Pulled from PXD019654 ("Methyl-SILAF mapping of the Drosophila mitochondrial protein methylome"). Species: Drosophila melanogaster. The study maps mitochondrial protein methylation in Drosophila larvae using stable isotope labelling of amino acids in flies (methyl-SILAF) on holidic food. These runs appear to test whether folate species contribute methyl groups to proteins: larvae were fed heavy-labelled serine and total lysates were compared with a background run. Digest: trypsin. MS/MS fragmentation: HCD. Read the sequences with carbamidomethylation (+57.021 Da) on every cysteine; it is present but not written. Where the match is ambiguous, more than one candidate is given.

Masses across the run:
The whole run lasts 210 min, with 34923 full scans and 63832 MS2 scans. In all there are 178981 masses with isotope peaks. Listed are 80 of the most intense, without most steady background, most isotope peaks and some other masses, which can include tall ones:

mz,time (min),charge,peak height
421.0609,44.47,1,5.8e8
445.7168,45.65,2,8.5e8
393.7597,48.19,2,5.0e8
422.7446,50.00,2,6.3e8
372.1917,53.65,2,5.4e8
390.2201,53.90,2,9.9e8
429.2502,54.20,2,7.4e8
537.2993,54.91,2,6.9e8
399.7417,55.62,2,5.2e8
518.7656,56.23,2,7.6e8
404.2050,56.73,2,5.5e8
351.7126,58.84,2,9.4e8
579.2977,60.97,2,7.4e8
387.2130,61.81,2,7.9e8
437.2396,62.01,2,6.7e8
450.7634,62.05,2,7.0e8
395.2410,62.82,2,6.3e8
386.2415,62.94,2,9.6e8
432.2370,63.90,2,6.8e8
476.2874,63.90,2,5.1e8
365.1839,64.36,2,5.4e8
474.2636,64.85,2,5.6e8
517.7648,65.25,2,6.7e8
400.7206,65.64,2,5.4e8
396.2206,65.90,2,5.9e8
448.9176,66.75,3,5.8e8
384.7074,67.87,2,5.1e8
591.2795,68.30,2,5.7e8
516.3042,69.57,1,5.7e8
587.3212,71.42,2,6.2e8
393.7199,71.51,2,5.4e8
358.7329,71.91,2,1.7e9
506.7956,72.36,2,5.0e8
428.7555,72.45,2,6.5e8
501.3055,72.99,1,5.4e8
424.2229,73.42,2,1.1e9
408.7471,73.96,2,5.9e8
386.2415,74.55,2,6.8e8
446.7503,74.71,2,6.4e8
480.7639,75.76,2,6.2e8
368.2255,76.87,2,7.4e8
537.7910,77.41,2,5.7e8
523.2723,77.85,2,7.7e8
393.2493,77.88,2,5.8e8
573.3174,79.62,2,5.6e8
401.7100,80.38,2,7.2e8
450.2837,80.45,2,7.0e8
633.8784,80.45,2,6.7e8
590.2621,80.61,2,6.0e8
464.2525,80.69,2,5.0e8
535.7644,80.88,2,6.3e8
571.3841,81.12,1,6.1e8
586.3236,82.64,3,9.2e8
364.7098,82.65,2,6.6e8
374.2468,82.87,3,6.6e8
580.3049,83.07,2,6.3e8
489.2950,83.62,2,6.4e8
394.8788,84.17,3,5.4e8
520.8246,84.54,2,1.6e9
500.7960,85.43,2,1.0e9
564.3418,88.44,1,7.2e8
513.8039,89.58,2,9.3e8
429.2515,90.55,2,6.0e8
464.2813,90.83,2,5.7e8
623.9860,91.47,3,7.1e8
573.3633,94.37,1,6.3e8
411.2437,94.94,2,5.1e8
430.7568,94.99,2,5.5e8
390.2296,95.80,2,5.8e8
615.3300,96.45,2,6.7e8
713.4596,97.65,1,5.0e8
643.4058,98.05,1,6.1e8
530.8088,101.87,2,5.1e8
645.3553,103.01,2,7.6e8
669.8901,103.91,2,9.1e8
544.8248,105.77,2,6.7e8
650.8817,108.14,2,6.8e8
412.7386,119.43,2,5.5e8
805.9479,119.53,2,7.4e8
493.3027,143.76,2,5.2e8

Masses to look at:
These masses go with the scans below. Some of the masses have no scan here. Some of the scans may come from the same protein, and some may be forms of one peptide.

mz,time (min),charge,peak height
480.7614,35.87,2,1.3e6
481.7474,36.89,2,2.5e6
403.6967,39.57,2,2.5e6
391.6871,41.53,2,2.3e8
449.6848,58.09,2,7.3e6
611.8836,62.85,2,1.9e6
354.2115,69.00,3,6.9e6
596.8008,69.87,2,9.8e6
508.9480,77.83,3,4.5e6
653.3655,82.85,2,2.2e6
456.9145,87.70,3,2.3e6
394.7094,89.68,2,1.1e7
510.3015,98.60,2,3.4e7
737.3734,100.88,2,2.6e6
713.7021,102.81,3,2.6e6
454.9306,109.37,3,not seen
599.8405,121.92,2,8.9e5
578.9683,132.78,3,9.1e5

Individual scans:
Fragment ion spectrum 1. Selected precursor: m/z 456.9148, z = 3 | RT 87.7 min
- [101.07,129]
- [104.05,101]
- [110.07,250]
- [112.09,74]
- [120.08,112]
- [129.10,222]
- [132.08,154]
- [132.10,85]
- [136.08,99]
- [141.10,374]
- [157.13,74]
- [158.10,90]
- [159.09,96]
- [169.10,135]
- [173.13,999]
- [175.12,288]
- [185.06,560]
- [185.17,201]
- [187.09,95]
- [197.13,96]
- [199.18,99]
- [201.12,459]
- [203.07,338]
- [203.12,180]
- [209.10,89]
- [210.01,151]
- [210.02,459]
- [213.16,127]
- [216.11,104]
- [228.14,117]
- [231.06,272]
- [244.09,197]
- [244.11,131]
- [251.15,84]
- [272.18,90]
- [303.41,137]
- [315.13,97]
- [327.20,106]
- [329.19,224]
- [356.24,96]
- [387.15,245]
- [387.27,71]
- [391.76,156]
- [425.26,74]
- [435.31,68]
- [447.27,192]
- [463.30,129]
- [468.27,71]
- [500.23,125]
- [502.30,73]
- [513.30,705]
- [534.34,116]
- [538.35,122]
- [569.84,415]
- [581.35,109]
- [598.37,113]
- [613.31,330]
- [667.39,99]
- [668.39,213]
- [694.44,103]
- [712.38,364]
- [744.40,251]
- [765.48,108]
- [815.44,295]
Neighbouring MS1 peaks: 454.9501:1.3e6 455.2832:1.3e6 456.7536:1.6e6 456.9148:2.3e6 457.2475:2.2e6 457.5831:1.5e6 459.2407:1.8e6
Peptide: DDLDQALLRPGR
P(correct): 0.99
Source protein: ATP-dependent zinc metalloprotease YME1L (YME1L, F3YDF1)
What each peak is: 513.30 y9²⁺ | 569.84 y10²⁺ | 203.07 a2 | 175.12 y1 | 231.06 b2 | 329.19 y3 | 447.27 y8-NH3²⁺ | 391.76 y7²⁺ | 101.07 imm. Q | 581.35 y5-NH3 | 765.48 y7-NH3 | 694.44 y6-NH3 | 315.13 internal DQA | 356.24 y6²⁺ | 112.09 imm. R-NH3 | 468.27 y4-NH3

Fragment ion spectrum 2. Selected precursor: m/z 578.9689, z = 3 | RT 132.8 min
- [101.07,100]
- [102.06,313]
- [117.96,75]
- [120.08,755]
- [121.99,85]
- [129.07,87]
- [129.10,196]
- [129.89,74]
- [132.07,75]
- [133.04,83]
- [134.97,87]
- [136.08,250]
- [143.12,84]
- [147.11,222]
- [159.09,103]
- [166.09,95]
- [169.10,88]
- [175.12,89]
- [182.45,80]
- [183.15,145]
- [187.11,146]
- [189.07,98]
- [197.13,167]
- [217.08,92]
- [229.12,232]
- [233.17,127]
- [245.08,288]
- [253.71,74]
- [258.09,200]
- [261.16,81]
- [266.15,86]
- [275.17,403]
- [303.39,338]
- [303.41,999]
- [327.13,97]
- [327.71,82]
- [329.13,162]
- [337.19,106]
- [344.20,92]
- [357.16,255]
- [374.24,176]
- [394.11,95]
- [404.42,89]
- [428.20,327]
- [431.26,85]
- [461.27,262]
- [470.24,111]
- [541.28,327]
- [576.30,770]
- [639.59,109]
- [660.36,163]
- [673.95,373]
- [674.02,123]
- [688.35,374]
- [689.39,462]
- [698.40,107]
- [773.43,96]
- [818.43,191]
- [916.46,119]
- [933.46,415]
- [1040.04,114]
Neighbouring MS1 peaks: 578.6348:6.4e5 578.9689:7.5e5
Peptide: APCVIFIDEIDSVGAK as its M+1 isotope
P(correct): 0.99
Source protein: ATP-dependent zinc metalloprotease YME1L (YME1L, F3YDF1)
What each peak is: 576.30 y6 | 120.08 imm. F | 689.39 y7 | 933.46 y9 | 275.17 y3 | 688.35 b6 | 541.28 b5 | 428.20 b4 | 102.06 imm. E | 245.08 internal DE | 461.27 y5 | 357.16 internal PCV | 229.12 internal ID | 147.11 y1 | 258.09 internal PC | 129.10 y1-H2O | 818.43 y8 | 374.24 y4 | 660.36 a6 | 329.13 b3 | 187.11 internal SV | 233.17 internal IF-CO | 916.46 b8 | 470.24 internal PCVI | 101.07 internal GA-CO | 217.08 internal DE-CO | 169.10 b2 | 129.07 internal GA | 133.04 imm. C(cam) | 261.16 internal IF

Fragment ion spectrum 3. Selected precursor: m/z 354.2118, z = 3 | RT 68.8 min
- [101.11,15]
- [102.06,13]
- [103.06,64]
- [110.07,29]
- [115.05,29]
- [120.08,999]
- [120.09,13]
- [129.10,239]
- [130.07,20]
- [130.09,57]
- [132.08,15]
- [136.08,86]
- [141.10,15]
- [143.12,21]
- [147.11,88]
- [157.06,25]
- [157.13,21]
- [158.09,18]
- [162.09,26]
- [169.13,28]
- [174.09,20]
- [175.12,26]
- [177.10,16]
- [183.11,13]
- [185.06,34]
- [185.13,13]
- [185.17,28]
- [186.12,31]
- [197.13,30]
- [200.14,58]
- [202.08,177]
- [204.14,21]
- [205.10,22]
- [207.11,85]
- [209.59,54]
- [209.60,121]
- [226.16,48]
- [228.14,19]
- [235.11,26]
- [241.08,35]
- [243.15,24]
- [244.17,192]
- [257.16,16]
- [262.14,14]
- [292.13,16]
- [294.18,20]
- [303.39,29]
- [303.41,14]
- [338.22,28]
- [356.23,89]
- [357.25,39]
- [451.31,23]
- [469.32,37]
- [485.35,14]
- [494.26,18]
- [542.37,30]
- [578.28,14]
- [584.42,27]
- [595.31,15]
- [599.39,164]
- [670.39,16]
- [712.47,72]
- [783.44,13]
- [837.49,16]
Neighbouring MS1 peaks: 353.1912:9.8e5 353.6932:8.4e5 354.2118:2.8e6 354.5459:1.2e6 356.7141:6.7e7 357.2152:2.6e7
Peptide: FSNLGGKLPK
P(correct): 0.99
Source protein: ATP-dependent zinc metalloprotease YME1L (YME1L, F3YDF1)
What each peak is: 120.08 imm. F | 129.10 y1-H2O | 244.17 y2 | 202.08 internal SN | 599.39 y6 | 356.23 internal LGGK | 147.11 y1 | 207.11 a2 | 712.47 y7 | 200.14 internal NL-CO | 130.09 y1-NH3 | 226.16 y2-H2O | 357.25 y3 | 186.12 internal GK | 542.37 y5 | 115.05 internal GG | 235.11 b2 | 243.15 internal GGK | 174.09 internal SN-CO | 228.14 internal NL | 101.11 imm. K | 485.35 y4

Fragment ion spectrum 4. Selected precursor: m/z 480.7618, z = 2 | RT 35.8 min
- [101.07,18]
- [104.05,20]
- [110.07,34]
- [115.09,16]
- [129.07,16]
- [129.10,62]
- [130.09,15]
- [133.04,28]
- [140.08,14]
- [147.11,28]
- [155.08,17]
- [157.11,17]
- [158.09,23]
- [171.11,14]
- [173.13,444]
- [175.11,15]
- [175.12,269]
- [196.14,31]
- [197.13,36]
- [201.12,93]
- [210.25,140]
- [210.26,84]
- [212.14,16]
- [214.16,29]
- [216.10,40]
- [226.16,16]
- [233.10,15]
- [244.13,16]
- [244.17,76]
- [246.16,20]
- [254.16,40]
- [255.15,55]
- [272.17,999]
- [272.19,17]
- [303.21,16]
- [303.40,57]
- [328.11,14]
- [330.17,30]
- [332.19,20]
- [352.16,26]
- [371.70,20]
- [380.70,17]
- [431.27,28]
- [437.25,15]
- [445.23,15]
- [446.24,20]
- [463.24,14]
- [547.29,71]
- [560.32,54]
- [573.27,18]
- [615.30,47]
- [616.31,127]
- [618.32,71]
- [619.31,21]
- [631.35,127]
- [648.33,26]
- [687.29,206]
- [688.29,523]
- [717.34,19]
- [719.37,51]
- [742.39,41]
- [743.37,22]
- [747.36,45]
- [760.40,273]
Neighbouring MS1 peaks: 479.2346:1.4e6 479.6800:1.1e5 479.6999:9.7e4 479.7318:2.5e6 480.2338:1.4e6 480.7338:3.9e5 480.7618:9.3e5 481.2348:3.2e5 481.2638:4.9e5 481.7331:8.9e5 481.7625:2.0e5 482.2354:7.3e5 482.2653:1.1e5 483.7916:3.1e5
Peptide: SIEAEQKR
P(correct): 0.98
Source protein: ATP-dependent zinc metalloprotease YME1L (YME1L, F3YDF1)
What each peak is: 173.13 a2 | 760.40 y6 | 175.12 y1 | 631.35 y5 | 201.12 b2 | 560.32 y4 | 742.39 y6-H2O | 330.17 b3 | 431.27 y3 | 158.09 y1-NH3 | 743.37 y6-NH3 | 371.70 y6-H2O²⁺ | 101.07 imm. Q | 380.70 y6²⁺ | 157.11 y1-H2O | 303.21 y2 | 437.25 y7²⁺

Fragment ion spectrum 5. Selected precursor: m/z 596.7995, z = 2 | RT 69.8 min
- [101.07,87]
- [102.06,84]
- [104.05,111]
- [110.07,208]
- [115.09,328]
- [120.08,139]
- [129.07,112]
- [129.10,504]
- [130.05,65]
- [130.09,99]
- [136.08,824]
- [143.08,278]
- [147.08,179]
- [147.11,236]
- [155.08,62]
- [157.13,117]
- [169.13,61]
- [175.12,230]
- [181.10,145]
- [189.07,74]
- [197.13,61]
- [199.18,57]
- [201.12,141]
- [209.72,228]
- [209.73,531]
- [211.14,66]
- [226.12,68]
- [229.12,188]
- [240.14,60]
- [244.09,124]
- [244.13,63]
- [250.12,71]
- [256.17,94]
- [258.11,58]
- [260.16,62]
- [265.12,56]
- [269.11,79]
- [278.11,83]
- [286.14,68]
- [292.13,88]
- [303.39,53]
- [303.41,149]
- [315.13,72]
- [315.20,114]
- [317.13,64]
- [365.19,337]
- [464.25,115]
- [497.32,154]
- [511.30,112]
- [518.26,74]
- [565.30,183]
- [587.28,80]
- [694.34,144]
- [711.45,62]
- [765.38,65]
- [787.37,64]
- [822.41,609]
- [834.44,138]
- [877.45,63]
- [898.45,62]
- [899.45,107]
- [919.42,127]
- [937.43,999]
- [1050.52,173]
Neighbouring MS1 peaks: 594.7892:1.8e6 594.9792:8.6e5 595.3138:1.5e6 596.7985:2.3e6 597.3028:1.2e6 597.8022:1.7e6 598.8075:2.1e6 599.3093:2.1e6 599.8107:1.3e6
Peptide: AAIDGAETVSMK
P(correct): 0.99
Source protein: ATP-dependent zinc metalloprotease YME1L (YME1L, F3YDF1)
What each peak is: 937.43 y9 | 822.41 y8 | 129.10 y1-H2O | 365.19 y3 | 115.09 a2 | 143.08 b2 | 147.11 y1 | 565.30 y5 | 1050.52 y10 | 694.34 y6 | 919.42 y9-H2O | 244.09 internal DGA | 464.25 y4 | 104.05 imm. M | 130.09 y1-NH3 | 256.17 b3 | 102.06 imm. E | 286.14 internal IDG | 765.38 y7 | 258.11 internal GAE

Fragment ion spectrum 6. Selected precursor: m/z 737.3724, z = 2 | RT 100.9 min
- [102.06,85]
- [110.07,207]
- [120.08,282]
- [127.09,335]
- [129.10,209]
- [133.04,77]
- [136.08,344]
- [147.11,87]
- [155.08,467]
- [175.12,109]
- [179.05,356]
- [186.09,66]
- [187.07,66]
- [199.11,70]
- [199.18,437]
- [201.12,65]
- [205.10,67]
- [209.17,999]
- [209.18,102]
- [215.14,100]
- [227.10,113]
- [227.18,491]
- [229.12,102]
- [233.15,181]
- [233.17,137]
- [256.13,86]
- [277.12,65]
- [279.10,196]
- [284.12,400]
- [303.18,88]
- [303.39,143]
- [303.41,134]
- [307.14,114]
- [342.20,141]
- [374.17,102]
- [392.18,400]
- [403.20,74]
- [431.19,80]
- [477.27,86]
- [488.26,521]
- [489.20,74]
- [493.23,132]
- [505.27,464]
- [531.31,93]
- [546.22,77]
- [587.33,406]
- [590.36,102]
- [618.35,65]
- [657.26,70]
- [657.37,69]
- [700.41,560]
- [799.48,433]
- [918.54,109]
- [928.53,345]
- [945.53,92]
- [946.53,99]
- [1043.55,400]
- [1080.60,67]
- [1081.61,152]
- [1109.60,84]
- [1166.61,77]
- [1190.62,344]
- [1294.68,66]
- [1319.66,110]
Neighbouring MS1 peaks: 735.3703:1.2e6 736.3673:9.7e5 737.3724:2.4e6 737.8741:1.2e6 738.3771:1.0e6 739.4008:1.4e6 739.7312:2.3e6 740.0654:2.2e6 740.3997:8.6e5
Peptide: GPEFDEVLVGQGAR
P(correct): 0.99
Source protein: ATP-dependent zinc metalloprotease YME1L (YME1L, F3YDF1)
What each peak is: 700.41 y7 | 488.26 y5 | 155.08 b2 | 799.48 y8 | 587.33 y6 | 284.12 b3 | 1043.55 y10 | 928.53 y9 | 1190.62 y11 | 127.09 a2 | 120.08 imm. F | 342.20 internal EVL | 227.10 internal PE | 1319.66 y12 | 175.12 y1 | 229.12 internal EV | 374.17 internal PEF | 303.18 y3 | 256.13 a3 | 102.06 imm. E | 431.19 b4 | 546.22 b5 | 489.20 internal PEFD | 403.20 a4 | 657.26 b6-H2O | 199.11 internal PE-CO | 186.09 internal GQ | 201.12 internal EV-CO | 277.12 internal EF

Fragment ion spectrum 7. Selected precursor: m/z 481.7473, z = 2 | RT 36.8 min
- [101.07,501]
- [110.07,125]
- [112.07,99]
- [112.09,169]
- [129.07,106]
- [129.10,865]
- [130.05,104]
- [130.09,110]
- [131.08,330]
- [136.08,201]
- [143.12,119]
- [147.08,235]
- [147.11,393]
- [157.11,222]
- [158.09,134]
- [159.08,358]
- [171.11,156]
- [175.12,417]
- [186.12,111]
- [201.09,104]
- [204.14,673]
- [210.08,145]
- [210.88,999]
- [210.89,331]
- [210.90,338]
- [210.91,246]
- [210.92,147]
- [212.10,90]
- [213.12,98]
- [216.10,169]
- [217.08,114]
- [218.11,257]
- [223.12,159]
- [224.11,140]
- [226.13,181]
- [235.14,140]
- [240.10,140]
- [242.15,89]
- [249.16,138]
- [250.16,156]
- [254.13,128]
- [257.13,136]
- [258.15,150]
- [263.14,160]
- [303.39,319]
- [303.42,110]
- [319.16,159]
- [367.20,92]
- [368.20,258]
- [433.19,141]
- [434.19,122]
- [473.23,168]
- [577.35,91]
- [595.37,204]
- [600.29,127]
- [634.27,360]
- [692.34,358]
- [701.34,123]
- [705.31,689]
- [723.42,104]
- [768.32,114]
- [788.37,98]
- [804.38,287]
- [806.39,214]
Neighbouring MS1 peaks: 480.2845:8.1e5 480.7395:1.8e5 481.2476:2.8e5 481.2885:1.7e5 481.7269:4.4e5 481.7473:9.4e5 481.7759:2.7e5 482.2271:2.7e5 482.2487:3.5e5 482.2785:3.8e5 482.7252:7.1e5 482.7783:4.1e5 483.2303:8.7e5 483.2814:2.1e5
Peptide: RNPTMTSR
P(correct): 0.90
Source protein: ATP-dependent zinc metalloprotease YME1L (YME1L, F3YDF1)
What each peak is: 175.12 y1 | 692.34 y6 | 368.20 b3 | 157.11 y1-H2O | 806.39 y7 | 112.09 imm. R-NH3 | 473.23 parent-NH3²⁺ | 158.09 y1-NH3 | 254.13 b2-NH3 | 600.29 b5 | 701.34 b6 | 788.37 b7

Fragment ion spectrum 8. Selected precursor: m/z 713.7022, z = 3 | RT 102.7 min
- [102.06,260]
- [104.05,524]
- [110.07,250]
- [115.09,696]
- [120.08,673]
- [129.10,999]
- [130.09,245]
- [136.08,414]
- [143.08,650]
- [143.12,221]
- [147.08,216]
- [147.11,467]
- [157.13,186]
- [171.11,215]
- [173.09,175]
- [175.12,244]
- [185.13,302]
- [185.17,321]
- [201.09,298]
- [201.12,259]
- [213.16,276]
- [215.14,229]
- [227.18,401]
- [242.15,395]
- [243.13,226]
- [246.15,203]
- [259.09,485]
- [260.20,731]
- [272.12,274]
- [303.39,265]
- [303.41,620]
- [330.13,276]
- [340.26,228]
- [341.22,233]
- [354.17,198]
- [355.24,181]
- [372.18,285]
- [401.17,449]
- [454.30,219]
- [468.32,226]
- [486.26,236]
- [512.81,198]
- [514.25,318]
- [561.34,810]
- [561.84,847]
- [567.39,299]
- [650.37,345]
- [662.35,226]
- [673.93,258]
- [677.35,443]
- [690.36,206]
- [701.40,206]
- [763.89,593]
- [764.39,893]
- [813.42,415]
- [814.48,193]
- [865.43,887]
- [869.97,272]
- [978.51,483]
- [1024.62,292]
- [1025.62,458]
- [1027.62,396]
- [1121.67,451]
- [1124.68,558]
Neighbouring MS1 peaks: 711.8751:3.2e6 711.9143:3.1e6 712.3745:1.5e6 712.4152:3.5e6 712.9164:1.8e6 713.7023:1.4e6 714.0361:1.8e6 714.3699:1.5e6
Peptide: AAEELVFGTDKITSGASSDLK
P(correct): 0.99
Source protein: ATP-dependent zinc metalloprotease YME1L (YME1L, F3YDF1)
What each peak is: 129.10 y1-H2O | 764.39 y8 | 865.43 y9 | 260.20 y2 | 115.09 a2 | 120.08 imm. F | 143.08 b2 | 763.89 y15²⁺ | 978.51 y10 | 147.11 y1 | 401.17 b4 | 677.35 y7 | 813.42 y16²⁺ | 514.25 b5 | 372.18 internal EEL | 330.13 internal AEE | 272.12 b3 | 869.97 y17²⁺ | 102.06 imm. E | 130.09 y1-NH3 | 486.26 a5 | 690.36 y14²⁺ | 354.17 internal EEL-H2O

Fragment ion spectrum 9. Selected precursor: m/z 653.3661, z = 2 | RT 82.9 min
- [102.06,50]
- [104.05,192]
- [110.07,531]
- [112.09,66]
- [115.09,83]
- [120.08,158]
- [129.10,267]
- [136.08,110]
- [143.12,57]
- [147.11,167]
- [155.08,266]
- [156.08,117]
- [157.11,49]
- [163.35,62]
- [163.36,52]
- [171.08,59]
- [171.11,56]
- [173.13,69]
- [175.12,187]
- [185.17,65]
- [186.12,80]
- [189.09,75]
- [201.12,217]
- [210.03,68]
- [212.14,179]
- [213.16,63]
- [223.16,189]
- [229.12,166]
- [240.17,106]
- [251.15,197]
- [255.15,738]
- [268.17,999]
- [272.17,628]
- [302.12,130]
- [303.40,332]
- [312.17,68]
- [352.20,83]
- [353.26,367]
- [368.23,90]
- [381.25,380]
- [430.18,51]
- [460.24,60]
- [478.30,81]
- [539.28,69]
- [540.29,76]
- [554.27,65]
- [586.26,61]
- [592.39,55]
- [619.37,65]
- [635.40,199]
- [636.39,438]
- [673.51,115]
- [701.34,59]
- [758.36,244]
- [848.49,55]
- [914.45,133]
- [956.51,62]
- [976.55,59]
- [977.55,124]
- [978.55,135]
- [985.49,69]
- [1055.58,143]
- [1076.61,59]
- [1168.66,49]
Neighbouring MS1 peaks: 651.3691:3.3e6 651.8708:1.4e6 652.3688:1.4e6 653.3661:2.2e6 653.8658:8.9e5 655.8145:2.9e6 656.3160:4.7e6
Peptide: EVVEFLKSPEK as its M+1 isotope
P(correct): 0.55
Next best: HLVDEPQNLIK (confidence 0.10)
Source protein: ATP-dependent zinc metalloprotease YME1L (YME1L, F3YDF1), if the peptide is right
What each peak is under the best match: 129.10 y1-H2O | 201.12 a2 | 147.11 y1 | 229.12 b2 | 120.08 imm. F | 978.55 y8 isotope | 977.55 y8 | 460.24 y4 | 1076.61 y9 | 848.49 y7 | 102.06 a1

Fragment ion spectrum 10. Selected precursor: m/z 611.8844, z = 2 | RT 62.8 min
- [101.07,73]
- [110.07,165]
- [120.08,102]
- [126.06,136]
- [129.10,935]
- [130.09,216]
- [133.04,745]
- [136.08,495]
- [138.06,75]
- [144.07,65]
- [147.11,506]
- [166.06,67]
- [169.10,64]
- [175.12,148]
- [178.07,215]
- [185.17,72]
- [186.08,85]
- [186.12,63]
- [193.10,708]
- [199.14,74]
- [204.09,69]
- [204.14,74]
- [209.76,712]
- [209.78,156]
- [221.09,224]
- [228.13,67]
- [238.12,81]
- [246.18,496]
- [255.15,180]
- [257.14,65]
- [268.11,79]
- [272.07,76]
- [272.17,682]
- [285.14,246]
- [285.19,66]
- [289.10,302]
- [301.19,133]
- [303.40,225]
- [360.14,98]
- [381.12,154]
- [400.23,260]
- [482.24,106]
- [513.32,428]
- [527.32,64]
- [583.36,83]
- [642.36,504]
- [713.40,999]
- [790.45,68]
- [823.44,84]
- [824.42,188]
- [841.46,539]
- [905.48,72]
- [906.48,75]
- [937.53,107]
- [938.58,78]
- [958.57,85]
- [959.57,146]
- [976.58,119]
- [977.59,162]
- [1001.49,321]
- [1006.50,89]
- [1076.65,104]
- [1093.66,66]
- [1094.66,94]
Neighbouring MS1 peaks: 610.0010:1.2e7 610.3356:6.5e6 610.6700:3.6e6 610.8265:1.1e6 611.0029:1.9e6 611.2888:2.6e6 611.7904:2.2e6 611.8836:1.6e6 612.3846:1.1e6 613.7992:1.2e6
Peptide: KGVLLVGPPGTGK
P(correct): 0.35
Source protein: ATP-dependent zinc metalloprotease YME1L (YME1L, F3YDF1), if the peptide is right
What each peak is: 129.10 y1-H2O | 147.11 y1 | 130.09 y1-NH3 | 1076.65 b12 | 1094.66 y12 | 938.58 y10 | 204.14 y2 | 285.19 b3 | 169.10 b2-NH3 | 186.12 b2

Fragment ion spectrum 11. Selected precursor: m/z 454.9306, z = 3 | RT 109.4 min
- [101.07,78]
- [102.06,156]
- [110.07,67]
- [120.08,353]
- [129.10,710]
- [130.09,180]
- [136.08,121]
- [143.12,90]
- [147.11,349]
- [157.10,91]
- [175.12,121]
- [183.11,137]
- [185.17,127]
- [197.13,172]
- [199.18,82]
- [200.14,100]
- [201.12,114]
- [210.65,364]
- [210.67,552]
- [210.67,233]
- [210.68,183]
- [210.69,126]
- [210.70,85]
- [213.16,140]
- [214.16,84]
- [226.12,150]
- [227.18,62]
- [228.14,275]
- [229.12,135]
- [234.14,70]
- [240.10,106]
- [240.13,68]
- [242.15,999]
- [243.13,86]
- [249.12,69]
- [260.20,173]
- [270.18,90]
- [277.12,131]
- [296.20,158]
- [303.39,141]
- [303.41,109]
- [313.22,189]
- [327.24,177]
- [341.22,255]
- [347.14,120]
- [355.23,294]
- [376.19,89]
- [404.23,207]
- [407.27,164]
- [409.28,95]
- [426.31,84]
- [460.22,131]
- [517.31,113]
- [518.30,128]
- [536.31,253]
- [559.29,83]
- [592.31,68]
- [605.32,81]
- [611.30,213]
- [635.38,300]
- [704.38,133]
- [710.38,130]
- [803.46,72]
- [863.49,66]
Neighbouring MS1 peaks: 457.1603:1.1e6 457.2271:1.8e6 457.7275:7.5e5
Peptide: QELKEVVEFLK as its M+1 isotope
P(correct): 0.99
Source protein: ATP-dependent zinc metalloprotease YME1L (YME1L, F3YDF1)
What each peak is: 129.10 y1-H2O | 120.08 imm. F | 147.11 y1 | 635.38 y5 | 536.31 y4 | 611.30 b5-NH3 | 130.09 y1-NH3 | 260.20 y2 | 407.27 y3 | 102.06 imm. E | 710.38 b6-NH3 | 240.10 b2-H2O | 376.19 internal VEF | 101.07 a1 | 863.49 y7

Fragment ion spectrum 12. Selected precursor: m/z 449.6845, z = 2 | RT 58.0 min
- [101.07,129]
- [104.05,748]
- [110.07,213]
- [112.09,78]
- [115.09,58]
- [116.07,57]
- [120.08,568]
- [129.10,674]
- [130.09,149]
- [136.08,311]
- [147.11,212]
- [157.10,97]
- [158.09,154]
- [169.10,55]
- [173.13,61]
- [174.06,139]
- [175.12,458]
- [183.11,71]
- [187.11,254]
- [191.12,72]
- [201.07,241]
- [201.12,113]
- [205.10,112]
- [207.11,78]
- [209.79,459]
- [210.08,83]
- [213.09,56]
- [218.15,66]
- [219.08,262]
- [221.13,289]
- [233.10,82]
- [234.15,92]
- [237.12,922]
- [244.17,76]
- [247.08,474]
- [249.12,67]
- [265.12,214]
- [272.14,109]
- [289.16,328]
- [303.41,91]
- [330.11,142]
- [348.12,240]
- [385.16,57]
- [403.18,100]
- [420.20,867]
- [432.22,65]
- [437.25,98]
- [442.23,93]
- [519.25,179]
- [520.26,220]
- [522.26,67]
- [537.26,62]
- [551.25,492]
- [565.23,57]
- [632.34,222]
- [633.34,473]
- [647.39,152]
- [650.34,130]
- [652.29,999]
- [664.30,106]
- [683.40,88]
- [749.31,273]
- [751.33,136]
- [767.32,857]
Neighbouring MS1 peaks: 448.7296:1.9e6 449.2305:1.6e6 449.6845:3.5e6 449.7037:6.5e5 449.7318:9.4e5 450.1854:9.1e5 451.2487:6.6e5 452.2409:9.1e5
Peptide: MDTMMGGR
P(correct): 0.99
Source protein: ATP-dependent zinc metalloprotease YME1L (YME1L, F3YDF1)
What each peak is: 652.29 y6 | 420.20 y4 | 767.32 y7 | 104.05 imm. M | 551.25 y5 | 247.08 b2 | 175.12 y1 | 289.16 y3 | 749.31 y7-H2O | 219.08 a2 | 348.12 b3 | 158.09 y1-NH3 | 330.11 b3-H2O | 205.10 internal TM-CO | 272.14 y3-NH3 | 403.18 y4-NH3 | 233.10 internal TM | 112.09 imm. R-NH3

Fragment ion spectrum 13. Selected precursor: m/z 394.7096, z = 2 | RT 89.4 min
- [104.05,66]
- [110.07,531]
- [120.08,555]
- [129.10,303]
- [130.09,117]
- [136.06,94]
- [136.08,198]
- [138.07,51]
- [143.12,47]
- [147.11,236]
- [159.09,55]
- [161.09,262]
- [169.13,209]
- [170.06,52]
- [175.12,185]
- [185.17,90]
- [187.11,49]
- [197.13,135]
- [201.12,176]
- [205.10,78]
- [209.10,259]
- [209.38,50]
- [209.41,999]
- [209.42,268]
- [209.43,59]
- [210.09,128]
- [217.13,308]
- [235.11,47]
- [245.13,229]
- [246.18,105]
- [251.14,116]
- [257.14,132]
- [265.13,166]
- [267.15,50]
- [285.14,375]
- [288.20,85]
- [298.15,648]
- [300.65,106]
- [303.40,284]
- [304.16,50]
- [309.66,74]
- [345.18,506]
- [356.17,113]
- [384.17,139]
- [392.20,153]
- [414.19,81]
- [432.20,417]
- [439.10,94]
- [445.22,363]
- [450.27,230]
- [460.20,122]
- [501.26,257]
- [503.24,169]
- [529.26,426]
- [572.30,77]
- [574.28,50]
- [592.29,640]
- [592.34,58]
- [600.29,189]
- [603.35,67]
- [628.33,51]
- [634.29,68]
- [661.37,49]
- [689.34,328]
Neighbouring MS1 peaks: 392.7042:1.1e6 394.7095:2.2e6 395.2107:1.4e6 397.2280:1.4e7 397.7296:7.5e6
Peptide: VPFFHAA
P(correct): 0.98
Source protein: ATP-dependent zinc metalloprotease YME1L (YME1L, F3YDF1)
What each peak is: 298.15 y3 | 592.29 y5 | 120.08 imm. F | 110.07 imm. H | 345.18 y6²⁺ | 529.26 internal PFFH | 432.20 internal FFH | 445.22 y4 | 689.34 y6 | 161.09 y2 | 169.13 a2 | 600.29 internal PFFHA | 503.24 internal FFHA | 392.20 internal PFF | 197.13 b2 | 356.17 internal FHA | 628.33 b5

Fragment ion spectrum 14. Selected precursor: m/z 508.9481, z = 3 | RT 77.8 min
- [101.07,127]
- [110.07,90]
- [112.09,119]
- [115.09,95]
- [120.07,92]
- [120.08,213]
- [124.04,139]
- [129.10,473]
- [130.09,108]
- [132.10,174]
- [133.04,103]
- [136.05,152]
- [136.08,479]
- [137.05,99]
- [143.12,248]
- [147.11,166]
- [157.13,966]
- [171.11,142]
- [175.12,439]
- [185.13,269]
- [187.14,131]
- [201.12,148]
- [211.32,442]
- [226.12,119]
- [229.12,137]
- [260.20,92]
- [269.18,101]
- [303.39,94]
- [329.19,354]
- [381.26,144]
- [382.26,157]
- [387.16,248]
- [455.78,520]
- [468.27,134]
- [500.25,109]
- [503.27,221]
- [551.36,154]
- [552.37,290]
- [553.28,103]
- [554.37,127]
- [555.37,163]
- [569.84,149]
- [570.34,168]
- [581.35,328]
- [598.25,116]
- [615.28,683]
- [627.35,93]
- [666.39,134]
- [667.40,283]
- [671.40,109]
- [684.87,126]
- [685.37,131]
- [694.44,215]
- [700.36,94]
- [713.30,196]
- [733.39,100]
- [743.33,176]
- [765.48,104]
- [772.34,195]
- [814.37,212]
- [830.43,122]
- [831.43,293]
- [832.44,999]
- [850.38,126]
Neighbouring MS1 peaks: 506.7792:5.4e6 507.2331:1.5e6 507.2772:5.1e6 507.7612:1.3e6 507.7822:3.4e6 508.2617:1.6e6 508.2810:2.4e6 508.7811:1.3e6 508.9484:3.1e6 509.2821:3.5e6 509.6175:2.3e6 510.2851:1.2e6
Against scan 1, the neutral mass is about 156.10 Da heavier. The peaks in common include scan 1's y1, y3 and y10²⁺. Shifted by that mass: scan 1's b2 to 387.16 (b3 here).
Peptide: RDDLDQALLRPGR
P(correct): 0.99
Source protein: ATP-dependent zinc metalloprotease YME1L (YME1L, F3YDF1)
What each peak is: 615.28 b5 | 455.78 y8²⁺ | 175.12 y1 | 329.19 y3 | 581.35 y5-NH3 | 387.16 b3 | 503.27 parent-NH3³⁺ | 694.44 y6-NH3 | 814.37 b7 | 743.33 b6 | 570.34 y10²⁺ isotope | 569.84 y10²⁺ | 468.27 y4-NH3 | 685.37 y12²⁺ isotope | 101.07 imm. Q | 684.87 y12²⁺ | 112.09 imm. R-NH3 | 598.25 b5-NH3 | 500.25 b4 | 765.48 y7-NH3 | 627.35 y11²⁺

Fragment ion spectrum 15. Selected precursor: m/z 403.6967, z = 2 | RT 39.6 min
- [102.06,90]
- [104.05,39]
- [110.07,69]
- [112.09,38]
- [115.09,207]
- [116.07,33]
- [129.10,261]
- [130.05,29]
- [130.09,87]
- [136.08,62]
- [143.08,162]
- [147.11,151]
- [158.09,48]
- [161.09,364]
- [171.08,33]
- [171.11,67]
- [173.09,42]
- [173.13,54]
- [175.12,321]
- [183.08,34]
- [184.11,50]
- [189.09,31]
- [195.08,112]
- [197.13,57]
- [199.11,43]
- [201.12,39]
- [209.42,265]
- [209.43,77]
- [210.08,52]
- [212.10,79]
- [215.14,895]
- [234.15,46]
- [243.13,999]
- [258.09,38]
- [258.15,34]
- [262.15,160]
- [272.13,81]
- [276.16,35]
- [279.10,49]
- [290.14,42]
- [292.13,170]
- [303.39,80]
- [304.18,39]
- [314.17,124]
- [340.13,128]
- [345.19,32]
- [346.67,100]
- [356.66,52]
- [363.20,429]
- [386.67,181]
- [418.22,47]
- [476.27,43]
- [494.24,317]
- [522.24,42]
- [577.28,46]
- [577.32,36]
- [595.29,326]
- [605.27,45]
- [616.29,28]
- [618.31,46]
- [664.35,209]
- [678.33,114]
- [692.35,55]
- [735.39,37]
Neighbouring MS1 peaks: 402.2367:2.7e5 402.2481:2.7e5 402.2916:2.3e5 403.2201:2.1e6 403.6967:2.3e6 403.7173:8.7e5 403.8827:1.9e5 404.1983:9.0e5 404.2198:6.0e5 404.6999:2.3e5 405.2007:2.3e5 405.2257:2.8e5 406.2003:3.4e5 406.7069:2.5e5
Relative to scan 7, this peptide measures about 156.10 Da lighter. The peaks in common include scan 7's y1 and y6. Shifted by that mass: that scan's b3 to 212.10 (b2 here).
Peptide: NPTMTSR
P(correct): 0.99
Source protein: ATP-dependent zinc metalloprotease YME1L (YME1L, F3YDF1)
What each peak is: 363.20 y3 | 595.29 y5 | 175.12 y1 | 494.24 y4 | 262.15 y2 | 195.08 b2-NH3 | 346.67 y6²⁺ | 212.10 b2 | 692.35 y6 | 184.11 a2 | 158.09 y1-NH3 | 577.28 y5-H2O | 104.05 imm. M | 112.09 imm. R-NH3 | 345.19 y3-H2O

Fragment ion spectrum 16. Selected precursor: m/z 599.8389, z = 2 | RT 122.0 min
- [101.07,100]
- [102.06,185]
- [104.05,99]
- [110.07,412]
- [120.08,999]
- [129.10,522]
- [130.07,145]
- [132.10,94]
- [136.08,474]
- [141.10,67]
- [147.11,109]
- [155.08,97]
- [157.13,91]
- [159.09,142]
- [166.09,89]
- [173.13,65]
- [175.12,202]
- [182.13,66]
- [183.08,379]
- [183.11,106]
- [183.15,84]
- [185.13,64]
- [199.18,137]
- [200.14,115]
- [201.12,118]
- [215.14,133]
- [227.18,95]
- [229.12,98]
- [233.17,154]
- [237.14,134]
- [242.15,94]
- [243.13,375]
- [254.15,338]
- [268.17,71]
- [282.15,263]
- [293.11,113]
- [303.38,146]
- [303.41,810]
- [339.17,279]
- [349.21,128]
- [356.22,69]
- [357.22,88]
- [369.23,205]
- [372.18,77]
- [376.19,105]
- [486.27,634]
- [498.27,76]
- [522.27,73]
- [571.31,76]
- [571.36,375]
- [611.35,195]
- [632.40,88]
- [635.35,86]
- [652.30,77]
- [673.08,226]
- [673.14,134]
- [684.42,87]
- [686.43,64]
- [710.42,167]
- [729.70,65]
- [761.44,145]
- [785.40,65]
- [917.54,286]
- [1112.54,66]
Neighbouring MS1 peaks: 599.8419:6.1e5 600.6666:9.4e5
Peptide: none found

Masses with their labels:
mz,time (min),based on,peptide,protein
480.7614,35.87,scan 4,SIEAEQKR,YME1L
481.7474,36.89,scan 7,RNPTMTSR,YME1L
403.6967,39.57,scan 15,NPTMTSR,YME1L
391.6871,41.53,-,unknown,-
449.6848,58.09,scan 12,MDTMMGGR,YME1L
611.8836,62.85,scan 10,KGVLLVGPPGTGK (only a guess),"YME1L, if the peptide is right"
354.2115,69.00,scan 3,FSNLGGKLPK,YME1L
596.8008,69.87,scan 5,AAIDGAETVSMK,YME1L
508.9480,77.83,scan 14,RDDLDQALLRPGR,YME1L
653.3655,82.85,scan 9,EVVEFLKSPEK as its M+1 isotope (uncertain),"YME1L, if the peptide is right"
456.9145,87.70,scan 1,DDLDQALLRPGR,YME1L
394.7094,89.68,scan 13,VPFFHAA,YME1L
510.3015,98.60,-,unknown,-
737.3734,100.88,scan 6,GPEFDEVLVGQGAR,YME1L
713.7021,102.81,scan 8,AAEELVFGTDKITSGASSDLK,YME1L
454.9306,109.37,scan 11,QELKEVVEFLK as its M+1 isotope,YME1L
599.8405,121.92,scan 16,unknown,-
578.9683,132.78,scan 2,APCVIFIDEIDSVGAK as its M+1 isotope,YME1L

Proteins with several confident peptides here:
- Scans 1, 2, 3, 4, 5, 6, 7, 8, 11, 12, 13, 14 and 15: 13 peptides of ATP-dependent zinc metalloprotease YME1L (YME1L, F3YDF1). These scans cover residues 173-187, 314-324, 329-338, 363-383, 396-411, 450-462, 521-532 and 615-643 of its 740 residues. Scans 9 and 10 may belong here too.